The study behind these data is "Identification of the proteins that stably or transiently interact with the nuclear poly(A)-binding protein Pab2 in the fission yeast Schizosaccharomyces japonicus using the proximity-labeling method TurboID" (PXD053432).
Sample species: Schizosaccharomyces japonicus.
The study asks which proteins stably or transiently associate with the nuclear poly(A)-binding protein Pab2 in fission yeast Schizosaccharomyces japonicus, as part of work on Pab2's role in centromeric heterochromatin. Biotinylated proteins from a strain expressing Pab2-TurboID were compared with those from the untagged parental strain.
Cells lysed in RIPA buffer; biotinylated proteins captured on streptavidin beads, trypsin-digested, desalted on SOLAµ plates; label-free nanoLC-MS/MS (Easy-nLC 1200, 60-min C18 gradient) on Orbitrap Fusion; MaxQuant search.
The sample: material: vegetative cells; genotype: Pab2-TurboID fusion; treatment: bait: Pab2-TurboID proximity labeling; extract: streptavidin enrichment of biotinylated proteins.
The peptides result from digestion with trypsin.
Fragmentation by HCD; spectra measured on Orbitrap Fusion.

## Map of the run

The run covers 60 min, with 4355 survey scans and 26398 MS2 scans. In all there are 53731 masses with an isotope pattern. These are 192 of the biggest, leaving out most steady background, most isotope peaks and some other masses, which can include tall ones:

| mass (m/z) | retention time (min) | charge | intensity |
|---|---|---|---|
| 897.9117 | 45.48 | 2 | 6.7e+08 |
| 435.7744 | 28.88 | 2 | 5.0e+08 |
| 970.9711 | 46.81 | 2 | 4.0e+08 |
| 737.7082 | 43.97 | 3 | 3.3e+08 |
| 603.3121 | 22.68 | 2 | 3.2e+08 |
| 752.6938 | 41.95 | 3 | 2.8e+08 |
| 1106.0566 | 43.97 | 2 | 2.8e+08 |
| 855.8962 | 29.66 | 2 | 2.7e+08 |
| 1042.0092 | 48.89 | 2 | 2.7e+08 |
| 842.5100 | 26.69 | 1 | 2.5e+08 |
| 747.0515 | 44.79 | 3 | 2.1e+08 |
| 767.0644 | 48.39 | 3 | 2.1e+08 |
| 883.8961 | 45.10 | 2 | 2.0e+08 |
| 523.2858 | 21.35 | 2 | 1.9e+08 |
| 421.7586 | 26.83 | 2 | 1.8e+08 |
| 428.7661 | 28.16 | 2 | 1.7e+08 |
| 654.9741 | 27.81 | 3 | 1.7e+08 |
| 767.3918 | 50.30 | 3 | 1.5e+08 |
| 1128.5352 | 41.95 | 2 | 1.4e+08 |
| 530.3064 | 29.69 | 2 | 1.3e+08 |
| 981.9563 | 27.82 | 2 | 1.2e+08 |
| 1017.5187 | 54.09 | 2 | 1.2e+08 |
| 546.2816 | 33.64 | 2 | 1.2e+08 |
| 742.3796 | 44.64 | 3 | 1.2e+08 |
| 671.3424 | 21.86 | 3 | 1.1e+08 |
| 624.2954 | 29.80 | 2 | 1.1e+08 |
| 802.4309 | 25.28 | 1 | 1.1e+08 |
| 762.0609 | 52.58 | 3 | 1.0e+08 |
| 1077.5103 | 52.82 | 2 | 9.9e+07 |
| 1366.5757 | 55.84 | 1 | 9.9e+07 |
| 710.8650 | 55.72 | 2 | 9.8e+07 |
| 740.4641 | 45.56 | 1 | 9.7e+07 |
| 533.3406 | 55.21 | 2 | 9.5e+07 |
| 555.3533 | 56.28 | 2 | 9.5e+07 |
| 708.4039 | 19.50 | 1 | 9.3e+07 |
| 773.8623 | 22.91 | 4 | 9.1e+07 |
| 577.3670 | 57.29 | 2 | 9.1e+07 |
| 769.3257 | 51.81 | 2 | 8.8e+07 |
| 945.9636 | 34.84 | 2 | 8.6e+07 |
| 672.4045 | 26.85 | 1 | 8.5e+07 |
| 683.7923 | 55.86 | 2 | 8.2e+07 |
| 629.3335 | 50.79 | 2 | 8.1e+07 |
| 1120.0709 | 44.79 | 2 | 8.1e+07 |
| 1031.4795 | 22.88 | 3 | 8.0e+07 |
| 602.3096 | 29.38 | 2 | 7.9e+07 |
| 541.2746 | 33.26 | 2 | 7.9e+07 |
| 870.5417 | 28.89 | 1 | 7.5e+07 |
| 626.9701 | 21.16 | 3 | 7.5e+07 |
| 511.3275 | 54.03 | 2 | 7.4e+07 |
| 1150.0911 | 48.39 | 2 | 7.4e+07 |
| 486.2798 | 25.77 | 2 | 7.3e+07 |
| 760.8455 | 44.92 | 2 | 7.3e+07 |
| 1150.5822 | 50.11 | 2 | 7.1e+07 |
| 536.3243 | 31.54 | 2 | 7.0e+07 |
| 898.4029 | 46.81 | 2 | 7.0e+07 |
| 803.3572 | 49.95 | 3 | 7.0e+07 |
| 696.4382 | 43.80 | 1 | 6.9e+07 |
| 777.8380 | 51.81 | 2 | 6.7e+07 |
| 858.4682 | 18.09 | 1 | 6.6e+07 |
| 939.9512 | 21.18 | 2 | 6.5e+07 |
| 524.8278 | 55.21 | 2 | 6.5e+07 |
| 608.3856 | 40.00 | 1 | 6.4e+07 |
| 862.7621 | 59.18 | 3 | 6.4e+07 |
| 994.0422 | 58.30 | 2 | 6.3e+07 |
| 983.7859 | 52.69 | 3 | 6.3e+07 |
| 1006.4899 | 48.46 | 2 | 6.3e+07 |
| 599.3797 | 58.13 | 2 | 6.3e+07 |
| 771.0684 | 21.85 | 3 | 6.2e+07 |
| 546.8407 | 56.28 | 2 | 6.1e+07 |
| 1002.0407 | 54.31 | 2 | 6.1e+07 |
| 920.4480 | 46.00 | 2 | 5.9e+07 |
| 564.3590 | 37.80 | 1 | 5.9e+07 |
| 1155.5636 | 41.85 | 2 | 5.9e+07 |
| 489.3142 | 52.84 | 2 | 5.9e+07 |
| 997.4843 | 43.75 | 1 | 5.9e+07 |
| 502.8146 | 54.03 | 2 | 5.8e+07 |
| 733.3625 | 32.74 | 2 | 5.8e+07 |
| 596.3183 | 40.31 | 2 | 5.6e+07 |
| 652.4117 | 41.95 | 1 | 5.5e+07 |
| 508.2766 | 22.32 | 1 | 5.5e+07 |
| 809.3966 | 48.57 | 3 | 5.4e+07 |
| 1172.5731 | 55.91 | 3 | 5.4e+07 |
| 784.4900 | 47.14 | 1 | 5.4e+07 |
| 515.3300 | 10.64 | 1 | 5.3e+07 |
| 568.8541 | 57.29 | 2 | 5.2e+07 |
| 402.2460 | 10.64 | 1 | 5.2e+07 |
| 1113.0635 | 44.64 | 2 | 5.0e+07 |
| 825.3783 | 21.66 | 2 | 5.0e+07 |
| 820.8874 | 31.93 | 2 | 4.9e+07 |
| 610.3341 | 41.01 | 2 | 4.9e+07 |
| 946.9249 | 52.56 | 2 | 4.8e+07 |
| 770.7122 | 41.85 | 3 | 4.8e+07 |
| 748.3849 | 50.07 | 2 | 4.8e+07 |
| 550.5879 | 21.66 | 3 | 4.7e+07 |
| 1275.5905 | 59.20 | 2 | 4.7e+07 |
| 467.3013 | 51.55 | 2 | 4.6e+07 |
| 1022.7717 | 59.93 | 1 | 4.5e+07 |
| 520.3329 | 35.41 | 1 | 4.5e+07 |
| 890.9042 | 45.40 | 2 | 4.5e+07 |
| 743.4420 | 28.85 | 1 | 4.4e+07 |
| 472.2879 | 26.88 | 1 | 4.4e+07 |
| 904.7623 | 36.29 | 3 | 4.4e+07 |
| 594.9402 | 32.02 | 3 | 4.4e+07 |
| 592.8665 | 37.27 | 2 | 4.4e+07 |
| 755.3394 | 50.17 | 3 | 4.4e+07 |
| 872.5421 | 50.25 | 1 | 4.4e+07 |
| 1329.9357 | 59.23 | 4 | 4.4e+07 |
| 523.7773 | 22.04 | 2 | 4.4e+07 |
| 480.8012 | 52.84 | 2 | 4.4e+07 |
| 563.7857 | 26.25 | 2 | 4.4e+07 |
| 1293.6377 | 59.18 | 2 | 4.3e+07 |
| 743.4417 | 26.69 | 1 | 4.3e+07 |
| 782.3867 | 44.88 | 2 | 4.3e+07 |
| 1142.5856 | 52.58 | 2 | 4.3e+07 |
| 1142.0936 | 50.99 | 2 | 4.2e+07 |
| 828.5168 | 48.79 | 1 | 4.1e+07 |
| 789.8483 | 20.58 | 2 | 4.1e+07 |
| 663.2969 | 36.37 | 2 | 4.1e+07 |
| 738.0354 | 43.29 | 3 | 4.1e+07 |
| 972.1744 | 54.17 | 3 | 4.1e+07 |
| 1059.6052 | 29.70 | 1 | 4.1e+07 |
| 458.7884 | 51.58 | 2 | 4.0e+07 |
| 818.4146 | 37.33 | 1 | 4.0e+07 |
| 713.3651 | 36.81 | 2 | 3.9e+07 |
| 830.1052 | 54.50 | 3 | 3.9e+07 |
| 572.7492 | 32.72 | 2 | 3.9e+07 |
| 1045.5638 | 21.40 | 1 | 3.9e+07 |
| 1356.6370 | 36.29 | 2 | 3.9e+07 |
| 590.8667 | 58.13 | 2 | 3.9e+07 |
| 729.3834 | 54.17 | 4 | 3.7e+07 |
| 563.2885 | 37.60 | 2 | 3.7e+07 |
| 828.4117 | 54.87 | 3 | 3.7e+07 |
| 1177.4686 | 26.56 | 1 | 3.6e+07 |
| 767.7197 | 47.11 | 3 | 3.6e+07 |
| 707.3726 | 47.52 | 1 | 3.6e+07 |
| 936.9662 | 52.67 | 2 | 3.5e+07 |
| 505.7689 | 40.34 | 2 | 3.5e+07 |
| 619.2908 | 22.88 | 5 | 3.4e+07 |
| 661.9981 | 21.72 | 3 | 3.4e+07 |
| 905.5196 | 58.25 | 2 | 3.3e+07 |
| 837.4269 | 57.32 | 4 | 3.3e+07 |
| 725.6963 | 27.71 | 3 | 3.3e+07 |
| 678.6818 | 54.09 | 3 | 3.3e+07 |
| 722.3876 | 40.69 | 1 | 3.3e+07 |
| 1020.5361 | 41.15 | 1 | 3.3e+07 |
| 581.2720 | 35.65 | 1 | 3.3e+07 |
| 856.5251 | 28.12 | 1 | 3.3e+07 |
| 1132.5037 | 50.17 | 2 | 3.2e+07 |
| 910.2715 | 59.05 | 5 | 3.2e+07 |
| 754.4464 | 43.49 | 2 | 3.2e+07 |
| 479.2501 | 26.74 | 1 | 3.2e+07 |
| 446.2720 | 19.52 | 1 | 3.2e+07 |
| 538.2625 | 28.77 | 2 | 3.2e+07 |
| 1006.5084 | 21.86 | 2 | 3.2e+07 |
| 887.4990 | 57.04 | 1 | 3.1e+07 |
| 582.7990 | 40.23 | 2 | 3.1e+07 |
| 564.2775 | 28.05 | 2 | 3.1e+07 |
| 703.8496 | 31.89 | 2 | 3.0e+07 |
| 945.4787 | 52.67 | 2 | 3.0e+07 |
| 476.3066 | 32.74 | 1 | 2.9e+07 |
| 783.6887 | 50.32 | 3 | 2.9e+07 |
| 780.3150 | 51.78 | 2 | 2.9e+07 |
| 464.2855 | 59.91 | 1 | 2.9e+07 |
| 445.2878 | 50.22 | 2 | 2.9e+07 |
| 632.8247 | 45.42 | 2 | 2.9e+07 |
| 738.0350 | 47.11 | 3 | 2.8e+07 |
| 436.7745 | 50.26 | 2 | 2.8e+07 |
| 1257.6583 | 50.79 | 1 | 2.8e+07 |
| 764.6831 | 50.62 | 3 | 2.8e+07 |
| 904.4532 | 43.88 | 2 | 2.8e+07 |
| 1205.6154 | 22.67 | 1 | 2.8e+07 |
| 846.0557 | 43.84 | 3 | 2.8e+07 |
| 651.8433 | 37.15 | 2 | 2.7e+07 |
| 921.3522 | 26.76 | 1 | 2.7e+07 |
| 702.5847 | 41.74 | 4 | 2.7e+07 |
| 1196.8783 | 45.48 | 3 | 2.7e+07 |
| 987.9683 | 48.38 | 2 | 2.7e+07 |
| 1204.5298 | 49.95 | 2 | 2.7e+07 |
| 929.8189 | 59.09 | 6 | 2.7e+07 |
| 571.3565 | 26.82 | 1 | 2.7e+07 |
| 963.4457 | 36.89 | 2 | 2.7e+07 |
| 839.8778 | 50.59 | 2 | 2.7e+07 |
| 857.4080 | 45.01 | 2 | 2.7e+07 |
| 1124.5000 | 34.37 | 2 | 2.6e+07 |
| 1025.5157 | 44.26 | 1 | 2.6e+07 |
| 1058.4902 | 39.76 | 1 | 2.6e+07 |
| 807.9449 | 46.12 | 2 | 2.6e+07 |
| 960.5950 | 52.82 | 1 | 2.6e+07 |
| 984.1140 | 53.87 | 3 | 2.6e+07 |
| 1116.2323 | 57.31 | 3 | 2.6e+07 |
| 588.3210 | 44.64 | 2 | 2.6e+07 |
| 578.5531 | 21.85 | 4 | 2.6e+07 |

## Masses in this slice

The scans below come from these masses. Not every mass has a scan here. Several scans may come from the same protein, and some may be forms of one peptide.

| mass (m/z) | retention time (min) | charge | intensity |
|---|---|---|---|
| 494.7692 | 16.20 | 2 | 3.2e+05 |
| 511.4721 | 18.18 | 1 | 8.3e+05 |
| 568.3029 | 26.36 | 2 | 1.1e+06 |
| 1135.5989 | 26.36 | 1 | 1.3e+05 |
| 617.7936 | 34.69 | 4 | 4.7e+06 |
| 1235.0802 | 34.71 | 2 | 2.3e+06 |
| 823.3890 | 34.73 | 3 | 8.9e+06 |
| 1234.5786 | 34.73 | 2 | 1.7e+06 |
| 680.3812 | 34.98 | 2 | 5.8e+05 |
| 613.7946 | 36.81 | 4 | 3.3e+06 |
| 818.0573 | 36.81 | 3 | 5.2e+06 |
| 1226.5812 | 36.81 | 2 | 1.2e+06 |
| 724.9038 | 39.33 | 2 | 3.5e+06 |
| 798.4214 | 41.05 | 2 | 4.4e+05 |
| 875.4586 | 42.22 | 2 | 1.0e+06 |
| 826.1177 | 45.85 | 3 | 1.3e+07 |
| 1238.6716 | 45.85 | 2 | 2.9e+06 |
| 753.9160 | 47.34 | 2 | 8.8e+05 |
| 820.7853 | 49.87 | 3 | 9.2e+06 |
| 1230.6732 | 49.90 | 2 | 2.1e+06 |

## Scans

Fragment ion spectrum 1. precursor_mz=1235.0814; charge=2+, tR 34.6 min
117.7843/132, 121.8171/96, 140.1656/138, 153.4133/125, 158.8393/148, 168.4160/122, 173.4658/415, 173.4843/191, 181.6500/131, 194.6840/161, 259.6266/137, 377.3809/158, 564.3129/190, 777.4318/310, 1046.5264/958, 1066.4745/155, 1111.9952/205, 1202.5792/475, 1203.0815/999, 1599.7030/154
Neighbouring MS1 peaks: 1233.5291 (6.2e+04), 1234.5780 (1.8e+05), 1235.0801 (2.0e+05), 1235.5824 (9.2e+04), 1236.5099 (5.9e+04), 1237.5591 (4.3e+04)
Identified fragments:
m/z 564.31: y5
m/z 777.43: y7 +NV
m/z 1046.53: y10 +PGD
m/z 1066.47: b9
m/z 1112.00: b21++
m/z 1202.58: precursor-CH4SO++
m/z 1203.08: precursor-CH4SO++ 13C
Peptide call: SVEM(ox)HHESLEAGVPGDNVGFNVK with an M+1 precursor
Confidence: 60%
Protein: Elongation factor 1-alpha (tef101, B6K628), if the peptide is right

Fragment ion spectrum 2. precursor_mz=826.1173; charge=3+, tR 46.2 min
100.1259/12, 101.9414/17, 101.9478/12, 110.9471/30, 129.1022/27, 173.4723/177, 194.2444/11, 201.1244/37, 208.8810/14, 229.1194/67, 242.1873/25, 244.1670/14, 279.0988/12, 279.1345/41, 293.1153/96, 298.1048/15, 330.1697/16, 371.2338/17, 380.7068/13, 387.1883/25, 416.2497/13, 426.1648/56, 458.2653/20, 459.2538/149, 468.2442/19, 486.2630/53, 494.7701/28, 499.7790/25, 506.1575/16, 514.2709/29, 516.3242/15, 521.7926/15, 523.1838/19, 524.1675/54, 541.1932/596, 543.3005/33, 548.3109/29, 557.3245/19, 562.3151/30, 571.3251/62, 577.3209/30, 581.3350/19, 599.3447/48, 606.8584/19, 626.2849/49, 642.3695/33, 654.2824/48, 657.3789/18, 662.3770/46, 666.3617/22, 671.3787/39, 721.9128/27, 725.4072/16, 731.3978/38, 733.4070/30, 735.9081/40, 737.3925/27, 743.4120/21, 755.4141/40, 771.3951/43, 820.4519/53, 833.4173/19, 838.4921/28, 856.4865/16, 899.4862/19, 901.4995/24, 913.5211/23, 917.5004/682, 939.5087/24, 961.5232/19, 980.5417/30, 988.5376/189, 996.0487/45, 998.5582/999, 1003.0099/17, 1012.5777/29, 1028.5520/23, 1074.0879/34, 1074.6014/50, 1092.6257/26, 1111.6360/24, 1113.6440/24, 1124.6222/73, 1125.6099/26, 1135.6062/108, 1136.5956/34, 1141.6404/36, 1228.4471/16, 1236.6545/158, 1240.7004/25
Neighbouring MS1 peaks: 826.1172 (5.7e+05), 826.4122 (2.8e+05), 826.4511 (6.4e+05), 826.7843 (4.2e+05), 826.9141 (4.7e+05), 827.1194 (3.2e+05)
Identified fragments:
m/z 577.32: y5
m/z 733.41: y7 +GV
m/z 820.45: y8 +S
m/z 917.50: y9 +P
m/z 459.25: y9++
m/z 988.54: y10 +A
m/z 494.77: y10++
m/z 1135.61: y11 +F
m/z 1236.65: y12 +T
m/z 939.51: y18++
m/z 996.05: y19++ +I
m/z 1074.09: y21++ +GV
m/z 1124.62: y22++ +T
m/z 229.12: b2 +VE
m/z 330.17: b3 +T
m/z 387.19: b4 +G
m/z 486.26: b5 +V
m/z 599.34: b6 +I
m/z 1028.55: b10
m/z 1141.64: b11 +I
m/z 571.33: b11++
m/z 1240.70: b12 +V
m/z 671.38: b13++ +T
m/z 129.10: y1-H2O
m/z 458.27: y4-H2O
m/z 899.49: y9-H2O
m/z 1092.63: y22-CH4SO++
m/z 468.24: b5-H2O
m/z 581.34: b6-H2O
m/z 562.32: b11-H2O++
m/z 662.38: b13-H2O++
m/z 735.91: b14-H2O++
m/z 201.12: a2
m/z 1113.64: a11
m/z 242.19: IK internal
m/z 371.23: TGVI internal
m/z 514.27: PGM(ox)IV internal
Peptide call: VETGVIKPGM(ox)IVTFAPSGVTTEVK
Confidence: 98%
Protein: Elongation factor 1-alpha (tef101, B6K628)

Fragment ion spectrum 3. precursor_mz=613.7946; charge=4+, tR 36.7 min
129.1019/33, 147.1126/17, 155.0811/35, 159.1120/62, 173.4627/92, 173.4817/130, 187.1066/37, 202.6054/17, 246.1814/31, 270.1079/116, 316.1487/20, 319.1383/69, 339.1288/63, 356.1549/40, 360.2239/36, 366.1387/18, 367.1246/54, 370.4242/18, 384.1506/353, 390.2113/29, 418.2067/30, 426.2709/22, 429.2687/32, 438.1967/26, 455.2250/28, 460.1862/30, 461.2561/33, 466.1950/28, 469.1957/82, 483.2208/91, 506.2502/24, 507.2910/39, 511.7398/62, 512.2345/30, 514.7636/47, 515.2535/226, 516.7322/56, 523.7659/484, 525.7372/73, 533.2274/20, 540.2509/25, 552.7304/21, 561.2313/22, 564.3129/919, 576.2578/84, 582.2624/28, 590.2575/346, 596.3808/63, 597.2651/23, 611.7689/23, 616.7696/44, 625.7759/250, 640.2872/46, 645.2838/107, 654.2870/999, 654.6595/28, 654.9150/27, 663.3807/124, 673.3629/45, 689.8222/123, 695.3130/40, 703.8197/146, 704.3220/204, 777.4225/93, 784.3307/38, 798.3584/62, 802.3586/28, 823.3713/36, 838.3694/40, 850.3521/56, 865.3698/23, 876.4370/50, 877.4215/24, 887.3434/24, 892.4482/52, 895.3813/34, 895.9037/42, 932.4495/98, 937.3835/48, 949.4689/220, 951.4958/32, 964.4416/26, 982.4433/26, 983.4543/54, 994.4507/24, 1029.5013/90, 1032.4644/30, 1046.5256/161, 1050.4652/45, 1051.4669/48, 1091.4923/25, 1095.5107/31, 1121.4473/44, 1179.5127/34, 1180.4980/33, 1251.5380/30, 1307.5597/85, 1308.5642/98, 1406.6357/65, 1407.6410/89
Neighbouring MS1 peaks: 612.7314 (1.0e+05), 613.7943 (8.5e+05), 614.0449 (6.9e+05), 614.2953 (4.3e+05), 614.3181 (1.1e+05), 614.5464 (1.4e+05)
Identified fragments:
m/z 147.11: y1 +K
m/z 246.18: y2 +V
m/z 360.22: y3 +N
m/z 507.29: y4 +F
m/z 564.31: y5 +G
m/z 663.38: y6 +V
m/z 777.42: y7 +N
m/z 892.45: y8 +D
m/z 949.47: y9 +G
m/z 1046.53: y10 +P
m/z 523.77: y10++
m/z 187.11: b2 +SV
m/z 316.15: b3 +E
m/z 850.35: b7
m/z 937.38: b8 +S
m/z 469.20: b8++
m/z 1050.47: b9 +L
m/z 525.74: b9++
m/z 1179.51: b10 +E
m/z 590.26: b10++
m/z 625.78: b11++ +A
m/z 1307.56: b12 +G
m/z 654.29: b12++
m/z 1406.64: b13 +V
m/z 703.82: b13++
m/z 838.37: b16++ +PGD
m/z 597.27: b17+++ +N
m/z 129.10: y1-H2O
m/z 932.45: y9-NH3
m/z 1029.50: y10-NH3
m/z 514.76: y10-H2O++
m/z 515.25: y10-NH3++
m/z 460.19: b8-H2O++
m/z 1032.46: b9-H2O
m/z 516.73: b9-H2O++
m/z 616.77: b11-H2O++
m/z 645.28: b12-H2O++
m/z 964.44: b19-H2O++
m/z 159.11: a2
m/z 155.08: PG internal
m/z 270.11: PGD internal
m/z 319.14: GFN internal
m/z 384.15: PGDN internal
m/z 418.21: NVGF internal
m/z 483.22: PGDNV internal
m/z 704.32: b13++ 13C
m/z 1051.47: b9 13C
m/z 1308.56: b12 13C
m/z 1407.64: b13 13C
Peptide call: SVEMHHESLEAGVPGDNVGFNVK
Confidence: 99%
Protein: Elongation factor 1-alpha (tef101, B6K628)

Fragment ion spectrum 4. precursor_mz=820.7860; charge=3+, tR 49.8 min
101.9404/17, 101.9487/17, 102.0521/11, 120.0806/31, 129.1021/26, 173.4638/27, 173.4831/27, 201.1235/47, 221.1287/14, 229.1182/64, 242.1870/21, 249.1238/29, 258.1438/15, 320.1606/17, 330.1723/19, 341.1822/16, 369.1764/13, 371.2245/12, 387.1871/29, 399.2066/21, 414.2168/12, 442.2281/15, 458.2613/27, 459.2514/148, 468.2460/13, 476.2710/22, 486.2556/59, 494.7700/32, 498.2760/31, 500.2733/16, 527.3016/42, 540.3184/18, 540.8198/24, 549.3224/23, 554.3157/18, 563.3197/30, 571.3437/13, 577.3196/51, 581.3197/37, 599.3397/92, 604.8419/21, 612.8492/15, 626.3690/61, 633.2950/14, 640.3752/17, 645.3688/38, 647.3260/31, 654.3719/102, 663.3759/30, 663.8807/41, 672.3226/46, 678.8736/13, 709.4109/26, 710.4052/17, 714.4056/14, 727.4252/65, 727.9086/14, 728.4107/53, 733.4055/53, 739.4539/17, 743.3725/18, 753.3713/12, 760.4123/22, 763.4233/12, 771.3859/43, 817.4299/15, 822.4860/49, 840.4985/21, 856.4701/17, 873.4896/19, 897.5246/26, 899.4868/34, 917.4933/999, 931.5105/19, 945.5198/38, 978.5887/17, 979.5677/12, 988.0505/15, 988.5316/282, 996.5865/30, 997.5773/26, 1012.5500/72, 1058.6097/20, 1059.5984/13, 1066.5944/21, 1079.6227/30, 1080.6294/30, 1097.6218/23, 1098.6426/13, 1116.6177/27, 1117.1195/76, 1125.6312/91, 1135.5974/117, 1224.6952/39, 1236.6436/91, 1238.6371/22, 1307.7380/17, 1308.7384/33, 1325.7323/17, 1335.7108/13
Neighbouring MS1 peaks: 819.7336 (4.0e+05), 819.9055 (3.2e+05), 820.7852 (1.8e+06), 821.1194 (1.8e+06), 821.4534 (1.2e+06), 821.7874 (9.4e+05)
Relative to scan 2, the neutral mass is about 15.99 Da lighter. The peaks in common include that scan's y5, y7, y9, y9++, y10, y10++, y11 and y12. Shifted by that mass, divided by the ion's charge: scan 2's b10 to 1012.55, b11 to 1125.63, b11++ to 563.32, b12 to 1224.70, b13++ to 663.38.
Identified fragments:
m/z 476.27: y4
m/z 577.32: y5 +T
m/z 733.41: y7 +GV
m/z 917.49: y9 +PS
m/z 459.25: y9++
m/z 988.53: y10 +A
m/z 494.77: y10++
m/z 1135.60: y11 +F
m/z 1236.64: y12 +T
m/z 1335.71: y13 +V
m/z 931.51: y18++
m/z 988.05: y19++ +I
m/z 1116.62: y22++ +TGV
m/z 229.12: b2 +VE
m/z 387.19: b4 +TG
m/z 486.26: b5 +V
m/z 599.34: b6 +I
m/z 1012.55: b10
m/z 1125.63: b11 +I
m/z 563.32: b11++
m/z 1224.70: b12 +V
m/z 612.85: b12++
m/z 663.38: b13++ +T
m/z 129.10: y1-H2O
m/z 458.26: y4-H2O
m/z 899.49: y9-H2O
m/z 369.18: b4-H2O
m/z 468.25: b5-H2O
m/z 710.41: b7-NH3
m/z 554.32: b11-H2O++
m/z 1307.74: b13-H2O
m/z 654.37: b13-H2O++
m/z 727.91: b14-H2O++
m/z 763.42: b15-H2O++
m/z 201.12: a2
m/z 571.34: a6
m/z 221.13: TF-CO internal
m/z 242.19: IK internal
m/z 249.12: TF internal
m/z 258.14: TGV internal
m/z 320.16: TFA internal
m/z 341.18: PSGV internal
m/z 399.21: PGMI internal
m/z 414.22: KPGM internal
m/z 442.23: PSGVT internal
m/z 498.28: PGMIV internal
m/z 120.08: F immonium
m/z 663.88: b13++ 13C
Peptide call: VETGVIKPGMIVTFAPSGVTTEVK
Confidence: 99%
Protein: Elongation factor 1-alpha (tef101, B6K628)

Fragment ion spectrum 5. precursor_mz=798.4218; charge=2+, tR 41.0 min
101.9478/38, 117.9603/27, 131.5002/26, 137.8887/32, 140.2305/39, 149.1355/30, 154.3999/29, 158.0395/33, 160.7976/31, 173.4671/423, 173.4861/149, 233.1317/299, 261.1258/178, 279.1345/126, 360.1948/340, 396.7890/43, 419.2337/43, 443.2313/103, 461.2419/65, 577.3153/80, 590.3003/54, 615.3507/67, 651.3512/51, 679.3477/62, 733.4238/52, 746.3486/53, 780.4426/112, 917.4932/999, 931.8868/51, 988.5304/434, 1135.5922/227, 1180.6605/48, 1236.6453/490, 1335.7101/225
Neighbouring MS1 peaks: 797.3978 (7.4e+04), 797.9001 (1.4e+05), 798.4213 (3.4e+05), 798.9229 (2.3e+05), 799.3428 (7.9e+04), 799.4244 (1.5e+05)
Compared with scan 2, this peptide measures about 880.50 Da lighter. Shared peaks include that scan's y5, y9, y10, y11 and y12. Shifted by that mass: that scan's b12 to 360.19 (b3 here).
Identified fragments:
m/z 577.32: y5
m/z 917.49: y9
m/z 988.53: y10 +A
m/z 1135.59: y11 +F
m/z 1236.65: y12 +T
m/z 1335.71: y13 +V
m/z 261.13: b2 +M(ox)I
m/z 360.19: b3 +V
m/z 461.24: b4 +T
m/z 679.35: b6 +FA
m/z 443.23: b4-H2O
m/z 590.30: b5-H2O
m/z 615.35: b6-CH4SO
m/z 233.13: a2
m/z 651.35: a6
Peptide call: M(ox)IVTFAPSGVTTEVK
Confidence: 90%
Protein: Elongation factor 1-alpha (tef101, B6K628)

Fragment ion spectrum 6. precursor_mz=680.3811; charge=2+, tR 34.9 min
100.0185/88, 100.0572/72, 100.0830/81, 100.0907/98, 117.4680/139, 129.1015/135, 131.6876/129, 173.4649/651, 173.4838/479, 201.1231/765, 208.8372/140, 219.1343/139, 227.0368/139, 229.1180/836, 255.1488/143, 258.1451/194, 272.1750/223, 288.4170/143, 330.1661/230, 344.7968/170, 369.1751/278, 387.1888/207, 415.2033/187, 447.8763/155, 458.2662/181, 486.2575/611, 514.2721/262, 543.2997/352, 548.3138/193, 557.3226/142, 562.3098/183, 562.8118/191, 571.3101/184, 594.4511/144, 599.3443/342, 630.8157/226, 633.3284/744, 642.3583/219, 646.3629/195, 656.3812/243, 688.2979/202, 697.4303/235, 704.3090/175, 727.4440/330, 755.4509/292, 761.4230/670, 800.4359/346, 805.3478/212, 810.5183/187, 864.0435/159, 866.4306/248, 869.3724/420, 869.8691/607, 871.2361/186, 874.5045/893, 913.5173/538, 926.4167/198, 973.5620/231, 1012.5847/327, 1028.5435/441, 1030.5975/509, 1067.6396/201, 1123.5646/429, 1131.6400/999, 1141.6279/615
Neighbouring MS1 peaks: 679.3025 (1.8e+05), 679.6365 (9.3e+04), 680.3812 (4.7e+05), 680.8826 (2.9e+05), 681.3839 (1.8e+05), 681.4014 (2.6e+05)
Against scan 2, this peptide measures about 1116.58 Da lighter. Shared peaks include scan 2's b2, b3, b4, b5, b6, b10 and b11.
Identified fragments:
m/z 219.13: y2 +VT
m/z 633.33: y6
m/z 761.42: y7 +K
m/z 874.50: y8 +I
m/z 973.56: y9 +V
m/z 1030.60: y10 +G
m/z 1131.64: y11 +T
m/z 229.12: b2 +VE
m/z 330.17: b3 +T
m/z 387.19: b4 +G
m/z 486.26: b5 +V
m/z 599.34: b6 +I
m/z 727.44: b7 +K
m/z 1028.54: b10 +PGM(ox)
m/z 1141.63: b11 +I
m/z 571.31: b11++
m/z 1012.58: y10-H2O
m/z 1067.64: y11-CH4SO
m/z 557.32: y11-H2O++
m/z 369.18: b4-H2O
m/z 562.31: b11-H2O++
m/z 562.81: b11-NH3++
m/z 201.12: a2
m/z 258.15: TGV internal
m/z 415.20: PGM(ox)I internal
m/z 514.27: PGM(ox)IV internal
Peptide call: VETGVIKPGM(ox)IVT
Confidence: 95%
Protein: Elongation factor 1-alpha (tef101, B6K628)

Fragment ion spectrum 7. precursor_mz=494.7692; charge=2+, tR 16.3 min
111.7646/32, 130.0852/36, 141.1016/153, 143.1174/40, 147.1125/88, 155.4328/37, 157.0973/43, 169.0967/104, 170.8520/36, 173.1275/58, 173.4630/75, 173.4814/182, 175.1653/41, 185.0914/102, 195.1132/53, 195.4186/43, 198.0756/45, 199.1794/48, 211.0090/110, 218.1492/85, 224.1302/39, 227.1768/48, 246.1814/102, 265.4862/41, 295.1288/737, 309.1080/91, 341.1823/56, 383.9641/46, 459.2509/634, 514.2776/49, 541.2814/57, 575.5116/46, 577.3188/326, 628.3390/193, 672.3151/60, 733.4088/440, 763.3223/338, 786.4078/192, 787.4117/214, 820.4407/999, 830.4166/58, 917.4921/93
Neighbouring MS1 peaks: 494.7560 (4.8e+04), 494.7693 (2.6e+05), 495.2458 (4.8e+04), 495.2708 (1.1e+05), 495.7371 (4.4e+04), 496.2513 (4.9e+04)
Against scan 4, the neutral mass is about 1471.81 Da lighter. The peaks in common include that scan's y5, y7, y9 and y9++.
Identified fragments:
m/z 147.11: y1 +K
m/z 246.18: y2 +V
m/z 577.32: y5 +TTE
m/z 733.41: y7 +GV
m/z 820.44: y8 +S
m/z 917.49: y9 +P
m/z 459.25: y9++
m/z 169.10: b2 +AP
m/z 130.09: y1-NH3
m/z 141.10: a2
m/z 157.10: GV internal
m/z 185.09: PS internal
m/z 341.18: PSGV internal
Peptide call: APSGVTTEVK
Confidence: 99%
Protein: Elongation factor 1-alpha (tef101, B6K628)

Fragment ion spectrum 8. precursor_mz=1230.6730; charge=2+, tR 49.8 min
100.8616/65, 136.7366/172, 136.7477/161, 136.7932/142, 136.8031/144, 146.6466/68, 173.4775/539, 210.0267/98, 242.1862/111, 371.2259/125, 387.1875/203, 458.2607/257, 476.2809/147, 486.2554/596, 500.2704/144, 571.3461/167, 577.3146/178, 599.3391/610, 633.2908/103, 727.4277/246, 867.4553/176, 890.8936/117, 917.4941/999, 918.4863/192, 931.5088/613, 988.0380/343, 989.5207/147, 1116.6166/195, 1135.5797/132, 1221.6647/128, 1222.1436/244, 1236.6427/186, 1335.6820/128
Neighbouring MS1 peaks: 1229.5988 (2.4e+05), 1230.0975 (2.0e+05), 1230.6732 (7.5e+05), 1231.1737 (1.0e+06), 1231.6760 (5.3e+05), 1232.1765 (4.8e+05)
The same neutral mass as scan 4, in a different charge state and at about the same time. The peaks in common include that scan's b6, y5, y9, y11, y12, y18++, y19++ and y22++.
Identified fragments:
m/z 577.31: y5
m/z 917.49: y9
m/z 1135.58: y11 +FA
m/z 1236.64: y12 +T
m/z 867.46: y17++
m/z 931.51: y18++ +K
m/z 988.04: y19++ +I
m/z 1116.62: y22++ +TGV
m/z 387.19: b4
m/z 486.26: b5 +V
m/z 599.34: b6 +I
m/z 727.43: b7 +K
m/z 458.26: y4-H2O
m/z 571.35: a6
m/z 1221.66: precursor-H2O++
m/z 1222.14: precursor-NH3++
m/z 242.19: IK internal
m/z 371.23: TGVI internal
Peptide call: VETGVIKPGMIVTFAPSGVTTEVK
Confidence: 90%
Protein: Elongation factor 1-alpha (tef101, B6K628)

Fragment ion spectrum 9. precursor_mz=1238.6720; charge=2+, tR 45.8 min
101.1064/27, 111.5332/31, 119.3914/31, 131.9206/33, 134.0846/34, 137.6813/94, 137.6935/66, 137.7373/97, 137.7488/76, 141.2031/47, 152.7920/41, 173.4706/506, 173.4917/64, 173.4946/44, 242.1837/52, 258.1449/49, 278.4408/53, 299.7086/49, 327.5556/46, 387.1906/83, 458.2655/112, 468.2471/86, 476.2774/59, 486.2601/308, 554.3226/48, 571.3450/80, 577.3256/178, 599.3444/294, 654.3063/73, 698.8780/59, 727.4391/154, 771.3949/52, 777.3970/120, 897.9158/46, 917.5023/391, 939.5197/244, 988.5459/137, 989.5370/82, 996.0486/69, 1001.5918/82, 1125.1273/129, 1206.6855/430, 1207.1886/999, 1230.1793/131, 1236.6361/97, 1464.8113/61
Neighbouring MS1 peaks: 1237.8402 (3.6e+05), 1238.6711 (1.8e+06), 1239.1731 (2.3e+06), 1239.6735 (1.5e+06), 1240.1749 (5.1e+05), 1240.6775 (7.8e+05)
The same neutral mass as scan 2, at another charge and at about the same time. Recurring here: scan 2's b5, b6, y5, y9, y10, y12, y18++ and y19++.
Identified fragments:
m/z 476.28: y4
m/z 577.33: y5 +T
m/z 917.50: y9
m/z 988.55: y10 +A
m/z 1236.64: y12 +TF
m/z 939.52: y18++
m/z 996.05: y19++ +I
m/z 387.19: b4
m/z 486.26: b5 +V
m/z 599.34: b6 +I
m/z 727.44: b7 +K
m/z 458.27: y4-H2O
m/z 468.25: b5-H2O
m/z 1206.69: precursor-CH4SO++
m/z 1230.18: precursor-NH3++
m/z 258.14: TGV internal
m/z 1207.19: precursor-CH4SO++ 13C
Peptide call: VETGVIKPGM(ox)IVTFAPSGVTTEVK
Confidence: 90%
Protein: Elongation factor 1-alpha (tef101, B6K628)

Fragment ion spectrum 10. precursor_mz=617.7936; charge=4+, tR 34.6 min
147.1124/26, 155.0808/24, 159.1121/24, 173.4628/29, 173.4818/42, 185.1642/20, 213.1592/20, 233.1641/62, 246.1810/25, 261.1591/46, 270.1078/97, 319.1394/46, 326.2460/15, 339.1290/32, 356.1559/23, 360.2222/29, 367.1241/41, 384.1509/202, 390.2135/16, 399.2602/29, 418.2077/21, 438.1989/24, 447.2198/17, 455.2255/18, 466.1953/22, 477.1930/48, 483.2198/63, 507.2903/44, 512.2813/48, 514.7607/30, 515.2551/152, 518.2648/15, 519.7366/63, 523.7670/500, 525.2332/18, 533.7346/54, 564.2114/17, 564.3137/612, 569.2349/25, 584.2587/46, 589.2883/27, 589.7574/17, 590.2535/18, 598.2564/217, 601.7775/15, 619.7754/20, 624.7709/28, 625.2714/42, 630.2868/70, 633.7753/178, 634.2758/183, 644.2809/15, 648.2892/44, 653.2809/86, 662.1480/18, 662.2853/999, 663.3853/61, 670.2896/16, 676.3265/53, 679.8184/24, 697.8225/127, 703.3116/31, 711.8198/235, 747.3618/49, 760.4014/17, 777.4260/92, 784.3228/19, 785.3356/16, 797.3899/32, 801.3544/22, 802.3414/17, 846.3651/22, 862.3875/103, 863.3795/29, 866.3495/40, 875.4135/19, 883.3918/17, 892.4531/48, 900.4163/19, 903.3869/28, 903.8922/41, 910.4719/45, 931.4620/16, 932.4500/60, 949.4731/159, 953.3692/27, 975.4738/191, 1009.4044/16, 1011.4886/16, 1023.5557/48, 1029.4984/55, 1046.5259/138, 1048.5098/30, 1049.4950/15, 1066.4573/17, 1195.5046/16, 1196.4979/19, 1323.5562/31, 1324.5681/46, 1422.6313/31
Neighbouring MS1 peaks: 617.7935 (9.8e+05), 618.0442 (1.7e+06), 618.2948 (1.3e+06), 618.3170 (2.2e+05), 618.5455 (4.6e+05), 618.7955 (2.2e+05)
Relative to scan 3, this peptide measures about 16.00 Da heavier. Shared peaks include scan 3's y4, y5, y6, y7, y8, y9, y10 and y10++. Moved by the same mass, divided by the ion's charge: that scan's b7 to 866.35, b8 to 953.37, b8++ to 477.19, b9 to 1066.46, b9++ to 533.73.
Identified fragments:
m/z 147.11: y1 +K
m/z 246.18: y2 +V
m/z 360.22: y3 +N
m/z 507.29: y4 +F
m/z 564.31: y5 +G
m/z 663.39: y6 +V
m/z 777.43: y7 +N
m/z 892.45: y8 +D
m/z 949.47: y9 +G
m/z 1046.53: y10 +P
m/z 523.77: y10++
m/z 866.35: b7
m/z 953.37: b8 +S
m/z 477.19: b8++
m/z 1066.46: b9 +L
m/z 533.73: b9++
m/z 356.16: b9+++
m/z 1195.50: b10 +E
m/z 598.26: b10++
m/z 633.78: b11++ +A
m/z 1323.56: b12 +G
m/z 662.29: b12++
m/z 1422.63: b13 +V
m/z 711.82: b13++
m/z 846.37: b16++ +PGD
m/z 903.39: b17++ +N
m/z 760.40: y7-NH3
m/z 931.46: y9-H2O
m/z 932.45: y9-NH3
m/z 1029.50: y10-NH3
m/z 514.76: y10-H2O++
m/z 515.26: y10-NH3++
m/z 624.77: b11-H2O++
m/z 653.28: b12-H2O++
m/z 159.11: a2
m/z 155.08: PG internal
m/z 270.11: PGD internal
m/z 319.14: GFN internal
m/z 384.15: PGDN internal
m/z 418.21: NVGF internal
m/z 483.22: PGDNV internal
m/z 625.27: b11-H2O++ 13C
m/z 634.28: b11++ 13C
m/z 903.89: b17++ 13C
m/z 1196.50: b10 13C
m/z 1324.57: b12 13C
Peptide call: SVEM(ox)HHESLEAGVPGDNVGFNVK
Confidence: 98%
Protein: Elongation factor 1-alpha (tef101, B6K628)
Looks chimeric with: FIIDASAAANDK/2 at m/z 618.32, with b2 261.16, y4 447.22, y7 676.33, y8 747.36, y9 862.39, y10 975.47

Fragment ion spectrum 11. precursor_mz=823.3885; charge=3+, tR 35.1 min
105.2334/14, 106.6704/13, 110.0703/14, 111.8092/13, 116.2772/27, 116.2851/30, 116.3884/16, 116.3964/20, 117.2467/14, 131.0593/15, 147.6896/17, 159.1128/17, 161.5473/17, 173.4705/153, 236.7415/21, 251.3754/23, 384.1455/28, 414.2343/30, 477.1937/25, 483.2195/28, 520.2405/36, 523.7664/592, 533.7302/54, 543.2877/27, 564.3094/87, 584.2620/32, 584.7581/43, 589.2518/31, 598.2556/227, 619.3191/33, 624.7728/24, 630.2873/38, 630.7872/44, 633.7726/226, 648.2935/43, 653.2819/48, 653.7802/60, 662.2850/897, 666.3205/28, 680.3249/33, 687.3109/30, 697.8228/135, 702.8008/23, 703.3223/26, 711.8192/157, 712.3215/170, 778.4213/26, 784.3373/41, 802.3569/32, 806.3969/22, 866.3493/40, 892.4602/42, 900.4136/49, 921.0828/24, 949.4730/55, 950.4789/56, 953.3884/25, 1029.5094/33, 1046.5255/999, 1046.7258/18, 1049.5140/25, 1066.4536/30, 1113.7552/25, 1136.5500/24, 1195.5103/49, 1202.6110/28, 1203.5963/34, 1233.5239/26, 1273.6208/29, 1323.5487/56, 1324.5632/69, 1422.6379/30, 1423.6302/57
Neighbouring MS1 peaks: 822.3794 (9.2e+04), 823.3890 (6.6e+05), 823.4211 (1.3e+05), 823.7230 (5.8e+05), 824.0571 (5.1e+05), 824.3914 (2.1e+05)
The same neutral mass as scan 10, at another charge. The peaks in common include scan 10's b12++, b13, b13++, y5, y8, y9, y10 and y10++.
Identified fragments:
m/z 564.31: y5
m/z 892.46: y8 +DNV
m/z 949.47: y9 +G
m/z 1046.53: y10 +P
m/z 523.77: y10++
m/z 1202.61: y12 +GV
m/z 866.35: b7
m/z 953.39: b8 +S
m/z 477.19: b8++
m/z 1066.45: b9 +L
m/z 533.73: b9++
m/z 1195.51: b10 +E
m/z 598.26: b10++
m/z 633.77: b11++ +A
m/z 1323.55: b12 +G
m/z 662.29: b12++
m/z 1422.64: b13 +V
m/z 711.82: b13++
m/z 1029.51: y10-NH3
m/z 589.25: b10-H2O++
m/z 624.77: b11-H2O++
m/z 653.28: b12-H2O++
m/z 702.80: b13-H2O++
m/z 159.11: a2
m/z 483.22: PGDNV internal
m/z 110.07: H immonium
m/z 653.78: b12-H2O++ 13C
m/z 712.32: b13++ 13C
m/z 950.48: y9 13C
m/z 1324.56: b12 13C
Peptide call: SVEM(ox)HHESLEAGVPGDNVGFNVK
Confidence: 90%
Protein: Elongation factor 1-alpha (tef101, B6K628)

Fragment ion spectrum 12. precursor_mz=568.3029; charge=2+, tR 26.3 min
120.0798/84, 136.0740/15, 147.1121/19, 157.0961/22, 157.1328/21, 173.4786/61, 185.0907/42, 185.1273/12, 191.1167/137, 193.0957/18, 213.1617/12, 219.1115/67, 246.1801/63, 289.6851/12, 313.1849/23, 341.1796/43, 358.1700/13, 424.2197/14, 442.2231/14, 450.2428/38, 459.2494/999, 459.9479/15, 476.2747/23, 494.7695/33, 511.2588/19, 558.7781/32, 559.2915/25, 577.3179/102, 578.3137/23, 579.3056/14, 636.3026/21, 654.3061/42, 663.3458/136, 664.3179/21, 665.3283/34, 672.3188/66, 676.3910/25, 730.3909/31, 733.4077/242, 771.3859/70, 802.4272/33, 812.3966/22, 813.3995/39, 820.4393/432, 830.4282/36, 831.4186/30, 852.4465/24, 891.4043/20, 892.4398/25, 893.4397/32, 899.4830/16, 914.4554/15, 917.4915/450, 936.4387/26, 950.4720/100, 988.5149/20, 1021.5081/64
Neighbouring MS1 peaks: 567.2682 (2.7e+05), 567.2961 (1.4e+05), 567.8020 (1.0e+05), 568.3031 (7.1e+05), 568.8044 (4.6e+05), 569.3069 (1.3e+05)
Relative to scan 7, the neutral mass is about 147.07 Da heavier. Recurring here: scan 7's y1, y2, y5, y7, y8, y9 and y9++.
Identified fragments:
m/z 147.11: y1 +K
m/z 246.18: y2 +V
m/z 476.27: y4 +TE
m/z 577.32: y5 +T
m/z 676.39: y6 +V
m/z 733.41: y7 +G
m/z 820.44: y8 +S
m/z 917.49: y9 +P
m/z 459.25: y9++
m/z 988.51: y10 +A
m/z 494.77: y10++
m/z 219.11: b2 +FA
m/z 559.29: b6
m/z 802.43: y8-H2O
m/z 899.48: y9-H2O
m/z 450.24: y9-H2O++
m/z 191.12: a2
m/z 157.10: GV internal
m/z 185.09: PS internal
m/z 341.18: PSGV internal
m/z 120.08: F immonium
Peptide call: FAPSGVTTEVK
Confidence: 99%
Protein: Elongation factor 1-alpha (tef101, B6K628)

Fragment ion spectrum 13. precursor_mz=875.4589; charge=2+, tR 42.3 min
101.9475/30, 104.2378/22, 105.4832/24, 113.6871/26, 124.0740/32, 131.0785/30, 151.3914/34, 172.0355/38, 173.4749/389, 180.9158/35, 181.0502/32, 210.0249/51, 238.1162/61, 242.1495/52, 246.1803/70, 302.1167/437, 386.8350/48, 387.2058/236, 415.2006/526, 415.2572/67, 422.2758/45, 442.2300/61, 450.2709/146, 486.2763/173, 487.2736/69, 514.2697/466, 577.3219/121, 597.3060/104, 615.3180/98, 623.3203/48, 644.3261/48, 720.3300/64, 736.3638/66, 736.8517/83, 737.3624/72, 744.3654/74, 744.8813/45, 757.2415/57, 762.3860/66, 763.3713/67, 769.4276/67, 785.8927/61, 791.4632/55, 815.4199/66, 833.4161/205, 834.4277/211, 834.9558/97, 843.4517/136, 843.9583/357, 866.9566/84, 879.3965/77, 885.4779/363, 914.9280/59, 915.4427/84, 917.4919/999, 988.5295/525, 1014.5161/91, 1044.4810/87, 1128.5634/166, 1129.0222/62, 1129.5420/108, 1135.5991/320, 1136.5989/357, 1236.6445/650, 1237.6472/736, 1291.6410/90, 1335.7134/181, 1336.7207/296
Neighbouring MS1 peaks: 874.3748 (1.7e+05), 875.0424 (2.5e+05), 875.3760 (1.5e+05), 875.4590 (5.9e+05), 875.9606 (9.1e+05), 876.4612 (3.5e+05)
Against scan 5, this peptide measures about 154.07 Da heavier. Recurring here: that scan's y5, y9, y10, y11, y12 and y13. Moved by the same mass: scan 5's b2 to 415.20 (b4 here), b3 to 514.27 (b5 here), b4 to 615.32 (b6 here), b6 to 833.42 (b8 here).
Identified fragments:
m/z 246.18: y2 +VK
m/z 577.32: y5 +TTE
m/z 917.49: y9
m/z 988.53: y10 +A
m/z 1135.60: y11 +F
m/z 1236.64: y12 +T
m/z 1335.71: y13 +V
m/z 302.12: b3 +PGM(ox)
m/z 415.20: b4 +I
m/z 514.27: b5 +V
m/z 615.32: b6 +T
m/z 762.39: b7 +F
m/z 833.42: b8 +A
m/z 238.12: b3-CH4SO
m/z 450.27: b5-CH4SO
m/z 597.31: b6-H2O
m/z 769.43: b8-CH4SO
m/z 387.21: a4
m/z 486.28: a5
m/z 442.23: PSGVT internal
m/z 1136.60: y11 13C
m/z 1237.65: y12 13C
Peptide call: PGM(ox)IVTFAPSGVTTEVK
Confidence: 98%
Protein: Elongation factor 1-alpha (tef101, B6K628)

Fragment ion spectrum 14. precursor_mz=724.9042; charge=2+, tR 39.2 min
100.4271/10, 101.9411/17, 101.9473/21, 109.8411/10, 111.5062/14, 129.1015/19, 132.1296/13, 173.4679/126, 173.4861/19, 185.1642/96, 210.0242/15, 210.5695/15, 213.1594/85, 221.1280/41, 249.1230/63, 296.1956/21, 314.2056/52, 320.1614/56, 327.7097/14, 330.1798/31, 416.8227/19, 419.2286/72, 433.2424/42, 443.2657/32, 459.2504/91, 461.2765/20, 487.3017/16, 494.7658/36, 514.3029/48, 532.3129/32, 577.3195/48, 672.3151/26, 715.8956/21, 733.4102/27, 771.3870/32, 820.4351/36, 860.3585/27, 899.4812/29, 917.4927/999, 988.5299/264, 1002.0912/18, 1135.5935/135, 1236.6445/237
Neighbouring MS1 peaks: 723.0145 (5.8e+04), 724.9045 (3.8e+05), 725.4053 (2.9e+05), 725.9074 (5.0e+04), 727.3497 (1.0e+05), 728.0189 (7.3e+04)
Against scan 12, this peptide measures about 313.20 Da heavier. Shared peaks include that scan's y5, y7, y8, y9, y9++, y10 and y10++. Shifted by that mass: scan 12's b2 to 532.31 (b5 here).
Identified fragments:
m/z 577.32: y5
m/z 733.41: y7 +GV
m/z 820.44: y8 +S
m/z 917.49: y9 +P
m/z 459.25: y9++
m/z 988.53: y10 +A
m/z 494.77: y10++
m/z 1135.59: y11 +F
m/z 1236.64: y12 +T
m/z 213.16: b2 +IV
m/z 314.21: b3 +T
m/z 461.28: b4 +F
m/z 532.31: b5 +A
m/z 129.10: y1-H2O
m/z 899.48: y9-H2O
m/z 296.20: b3-H2O
m/z 443.27: b4-H2O
m/z 514.30: b5-H2O
m/z 185.16: a2
m/z 715.90: precursor-H2O++
m/z 221.13: TF-CO internal
m/z 249.12: TF internal
m/z 320.16: TFA internal
m/z 419.23: VTFA internal
Peptide call: IVTFAPSGVTTEVK
Confidence: 99%
Protein: Elongation factor 1-alpha (tef101, B6K628)

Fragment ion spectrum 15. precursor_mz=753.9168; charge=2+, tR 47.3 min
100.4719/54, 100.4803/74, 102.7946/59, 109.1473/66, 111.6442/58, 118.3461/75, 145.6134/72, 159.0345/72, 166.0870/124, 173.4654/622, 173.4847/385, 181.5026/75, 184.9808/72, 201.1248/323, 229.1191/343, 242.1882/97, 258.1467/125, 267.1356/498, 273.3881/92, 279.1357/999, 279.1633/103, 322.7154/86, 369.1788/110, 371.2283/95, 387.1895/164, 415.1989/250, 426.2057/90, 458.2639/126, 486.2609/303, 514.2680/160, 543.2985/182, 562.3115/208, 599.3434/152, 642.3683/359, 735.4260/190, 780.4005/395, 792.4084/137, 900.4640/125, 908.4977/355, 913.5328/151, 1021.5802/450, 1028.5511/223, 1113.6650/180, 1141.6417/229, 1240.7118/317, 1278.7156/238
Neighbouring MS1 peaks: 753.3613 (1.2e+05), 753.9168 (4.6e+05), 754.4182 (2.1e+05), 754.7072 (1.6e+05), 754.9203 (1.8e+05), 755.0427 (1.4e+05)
Against scan 6, this peptide measures about 147.07 Da heavier. Shared peaks include scan 6's b2, b4, b5, b6, b10 and b11. Moved by the same mass: that scan's y6 to 780.40 (y7 here), y7 to 908.50 (y8 here), y8 to 1021.58 (y9 here), y11 to 1278.72 (y12 here).
Identified fragments:
m/z 166.09: y1 +F
m/z 267.14: y2 +T
m/z 780.40: y7
m/z 908.50: y8 +K
m/z 1021.58: y9 +I
m/z 1278.72: y12 +TGV
m/z 229.12: b2 +VE
m/z 387.19: b4 +TG
m/z 486.26: b5 +V
m/z 599.34: b6 +I
m/z 1028.55: b10
m/z 1141.64: b11 +I
m/z 1240.71: b12 +V
m/z 369.18: b4-H2O
m/z 562.31: b11-H2O++
m/z 201.12: a2
m/z 458.26: a5
m/z 242.19: IK internal
m/z 258.15: TGV internal
m/z 371.23: TGVI internal
Peptide call: VETGVIKPGM(ox)IVTF
Confidence: 95%
Protein: Elongation factor 1-alpha (tef101, B6K628)

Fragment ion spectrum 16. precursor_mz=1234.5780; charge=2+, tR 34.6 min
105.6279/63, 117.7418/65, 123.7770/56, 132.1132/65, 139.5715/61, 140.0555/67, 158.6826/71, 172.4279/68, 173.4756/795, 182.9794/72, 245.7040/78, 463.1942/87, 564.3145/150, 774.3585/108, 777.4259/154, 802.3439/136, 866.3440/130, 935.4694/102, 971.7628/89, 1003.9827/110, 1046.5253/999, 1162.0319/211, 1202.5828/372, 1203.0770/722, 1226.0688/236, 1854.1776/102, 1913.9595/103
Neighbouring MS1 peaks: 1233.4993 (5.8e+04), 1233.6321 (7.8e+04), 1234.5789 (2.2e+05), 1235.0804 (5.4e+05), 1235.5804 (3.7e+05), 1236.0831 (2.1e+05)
Same neutral mass as scan 11, at another charge. Shared peaks include that scan's b7, y5 and y10.
Identified fragments:
m/z 564.31: y5
m/z 777.43: y7 +NV
m/z 1046.53: y10 +PGD
m/z 866.34: b7
m/z 802.34: b7-CH4SO
m/z 1202.58: precursor-CH4SO++
m/z 1226.07: precursor-NH3++
m/z 1203.08: precursor-CH4SO++ 13C
Peptide call: SVEM(ox)HHESLEAGVPGDNVGFNVK
Confidence: 60%
Protein: Elongation factor 1-alpha (tef101, B6K628), if the peptide is right

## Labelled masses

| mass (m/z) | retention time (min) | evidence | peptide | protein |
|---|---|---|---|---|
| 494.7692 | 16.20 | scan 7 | APSGVTTEVK | tef101 |
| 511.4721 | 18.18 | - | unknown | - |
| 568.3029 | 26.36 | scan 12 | FAPSGVTTEVK | tef101 |
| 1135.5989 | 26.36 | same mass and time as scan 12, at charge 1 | FAPSGVTTEVK | tef101 |
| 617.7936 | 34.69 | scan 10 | SVEM(ox)HHESLEAGVPGDNVGFNVK | tef101 |
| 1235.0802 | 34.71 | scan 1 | SVEM(ox)HHESLEAGVPGDNVGFNVK with an M+1 precursor (uncertain) | tef101, if the peptide is right |
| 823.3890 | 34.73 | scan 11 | SVEM(ox)HHESLEAGVPGDNVGFNVK | tef101 |
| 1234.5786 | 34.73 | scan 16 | SVEM(ox)HHESLEAGVPGDNVGFNVK (uncertain) | tef101, if the peptide is right |
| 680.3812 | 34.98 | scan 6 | VETGVIKPGM(ox)IVT | tef101 |
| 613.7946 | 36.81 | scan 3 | SVEMHHESLEAGVPGDNVGFNVK | tef101 |
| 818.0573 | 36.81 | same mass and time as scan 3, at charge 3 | SVEMHHESLEAGVPGDNVGFNVK | tef101 |
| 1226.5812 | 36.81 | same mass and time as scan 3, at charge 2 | SVEMHHESLEAGVPGDNVGFNVK | tef101 |
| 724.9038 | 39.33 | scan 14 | IVTFAPSGVTTEVK | tef101 |
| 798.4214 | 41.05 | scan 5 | M(ox)IVTFAPSGVTTEVK | tef101 |
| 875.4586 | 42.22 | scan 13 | PGM(ox)IVTFAPSGVTTEVK | tef101 |
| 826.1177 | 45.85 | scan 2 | VETGVIKPGM(ox)IVTFAPSGVTTEVK | tef101 |
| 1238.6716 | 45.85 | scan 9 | VETGVIKPGM(ox)IVTFAPSGVTTEVK | tef101 |
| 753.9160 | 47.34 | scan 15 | VETGVIKPGM(ox)IVTF | tef101 |
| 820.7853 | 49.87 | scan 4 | VETGVIKPGMIVTFAPSGVTTEVK | tef101 |
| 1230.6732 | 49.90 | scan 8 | VETGVIKPGMIVTFAPSGVTTEVK | tef101 |

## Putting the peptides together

- Scans 2, 3, 4, 5, 6, 7, 8, 9, 10, 11, 12, 13, 14 and 15: 9 peptides of Elongation factor 1-alpha (tef101, B6K628). These scans cover residues 265-311 of its 459 residues. Scans 1 and 16 may belong here too.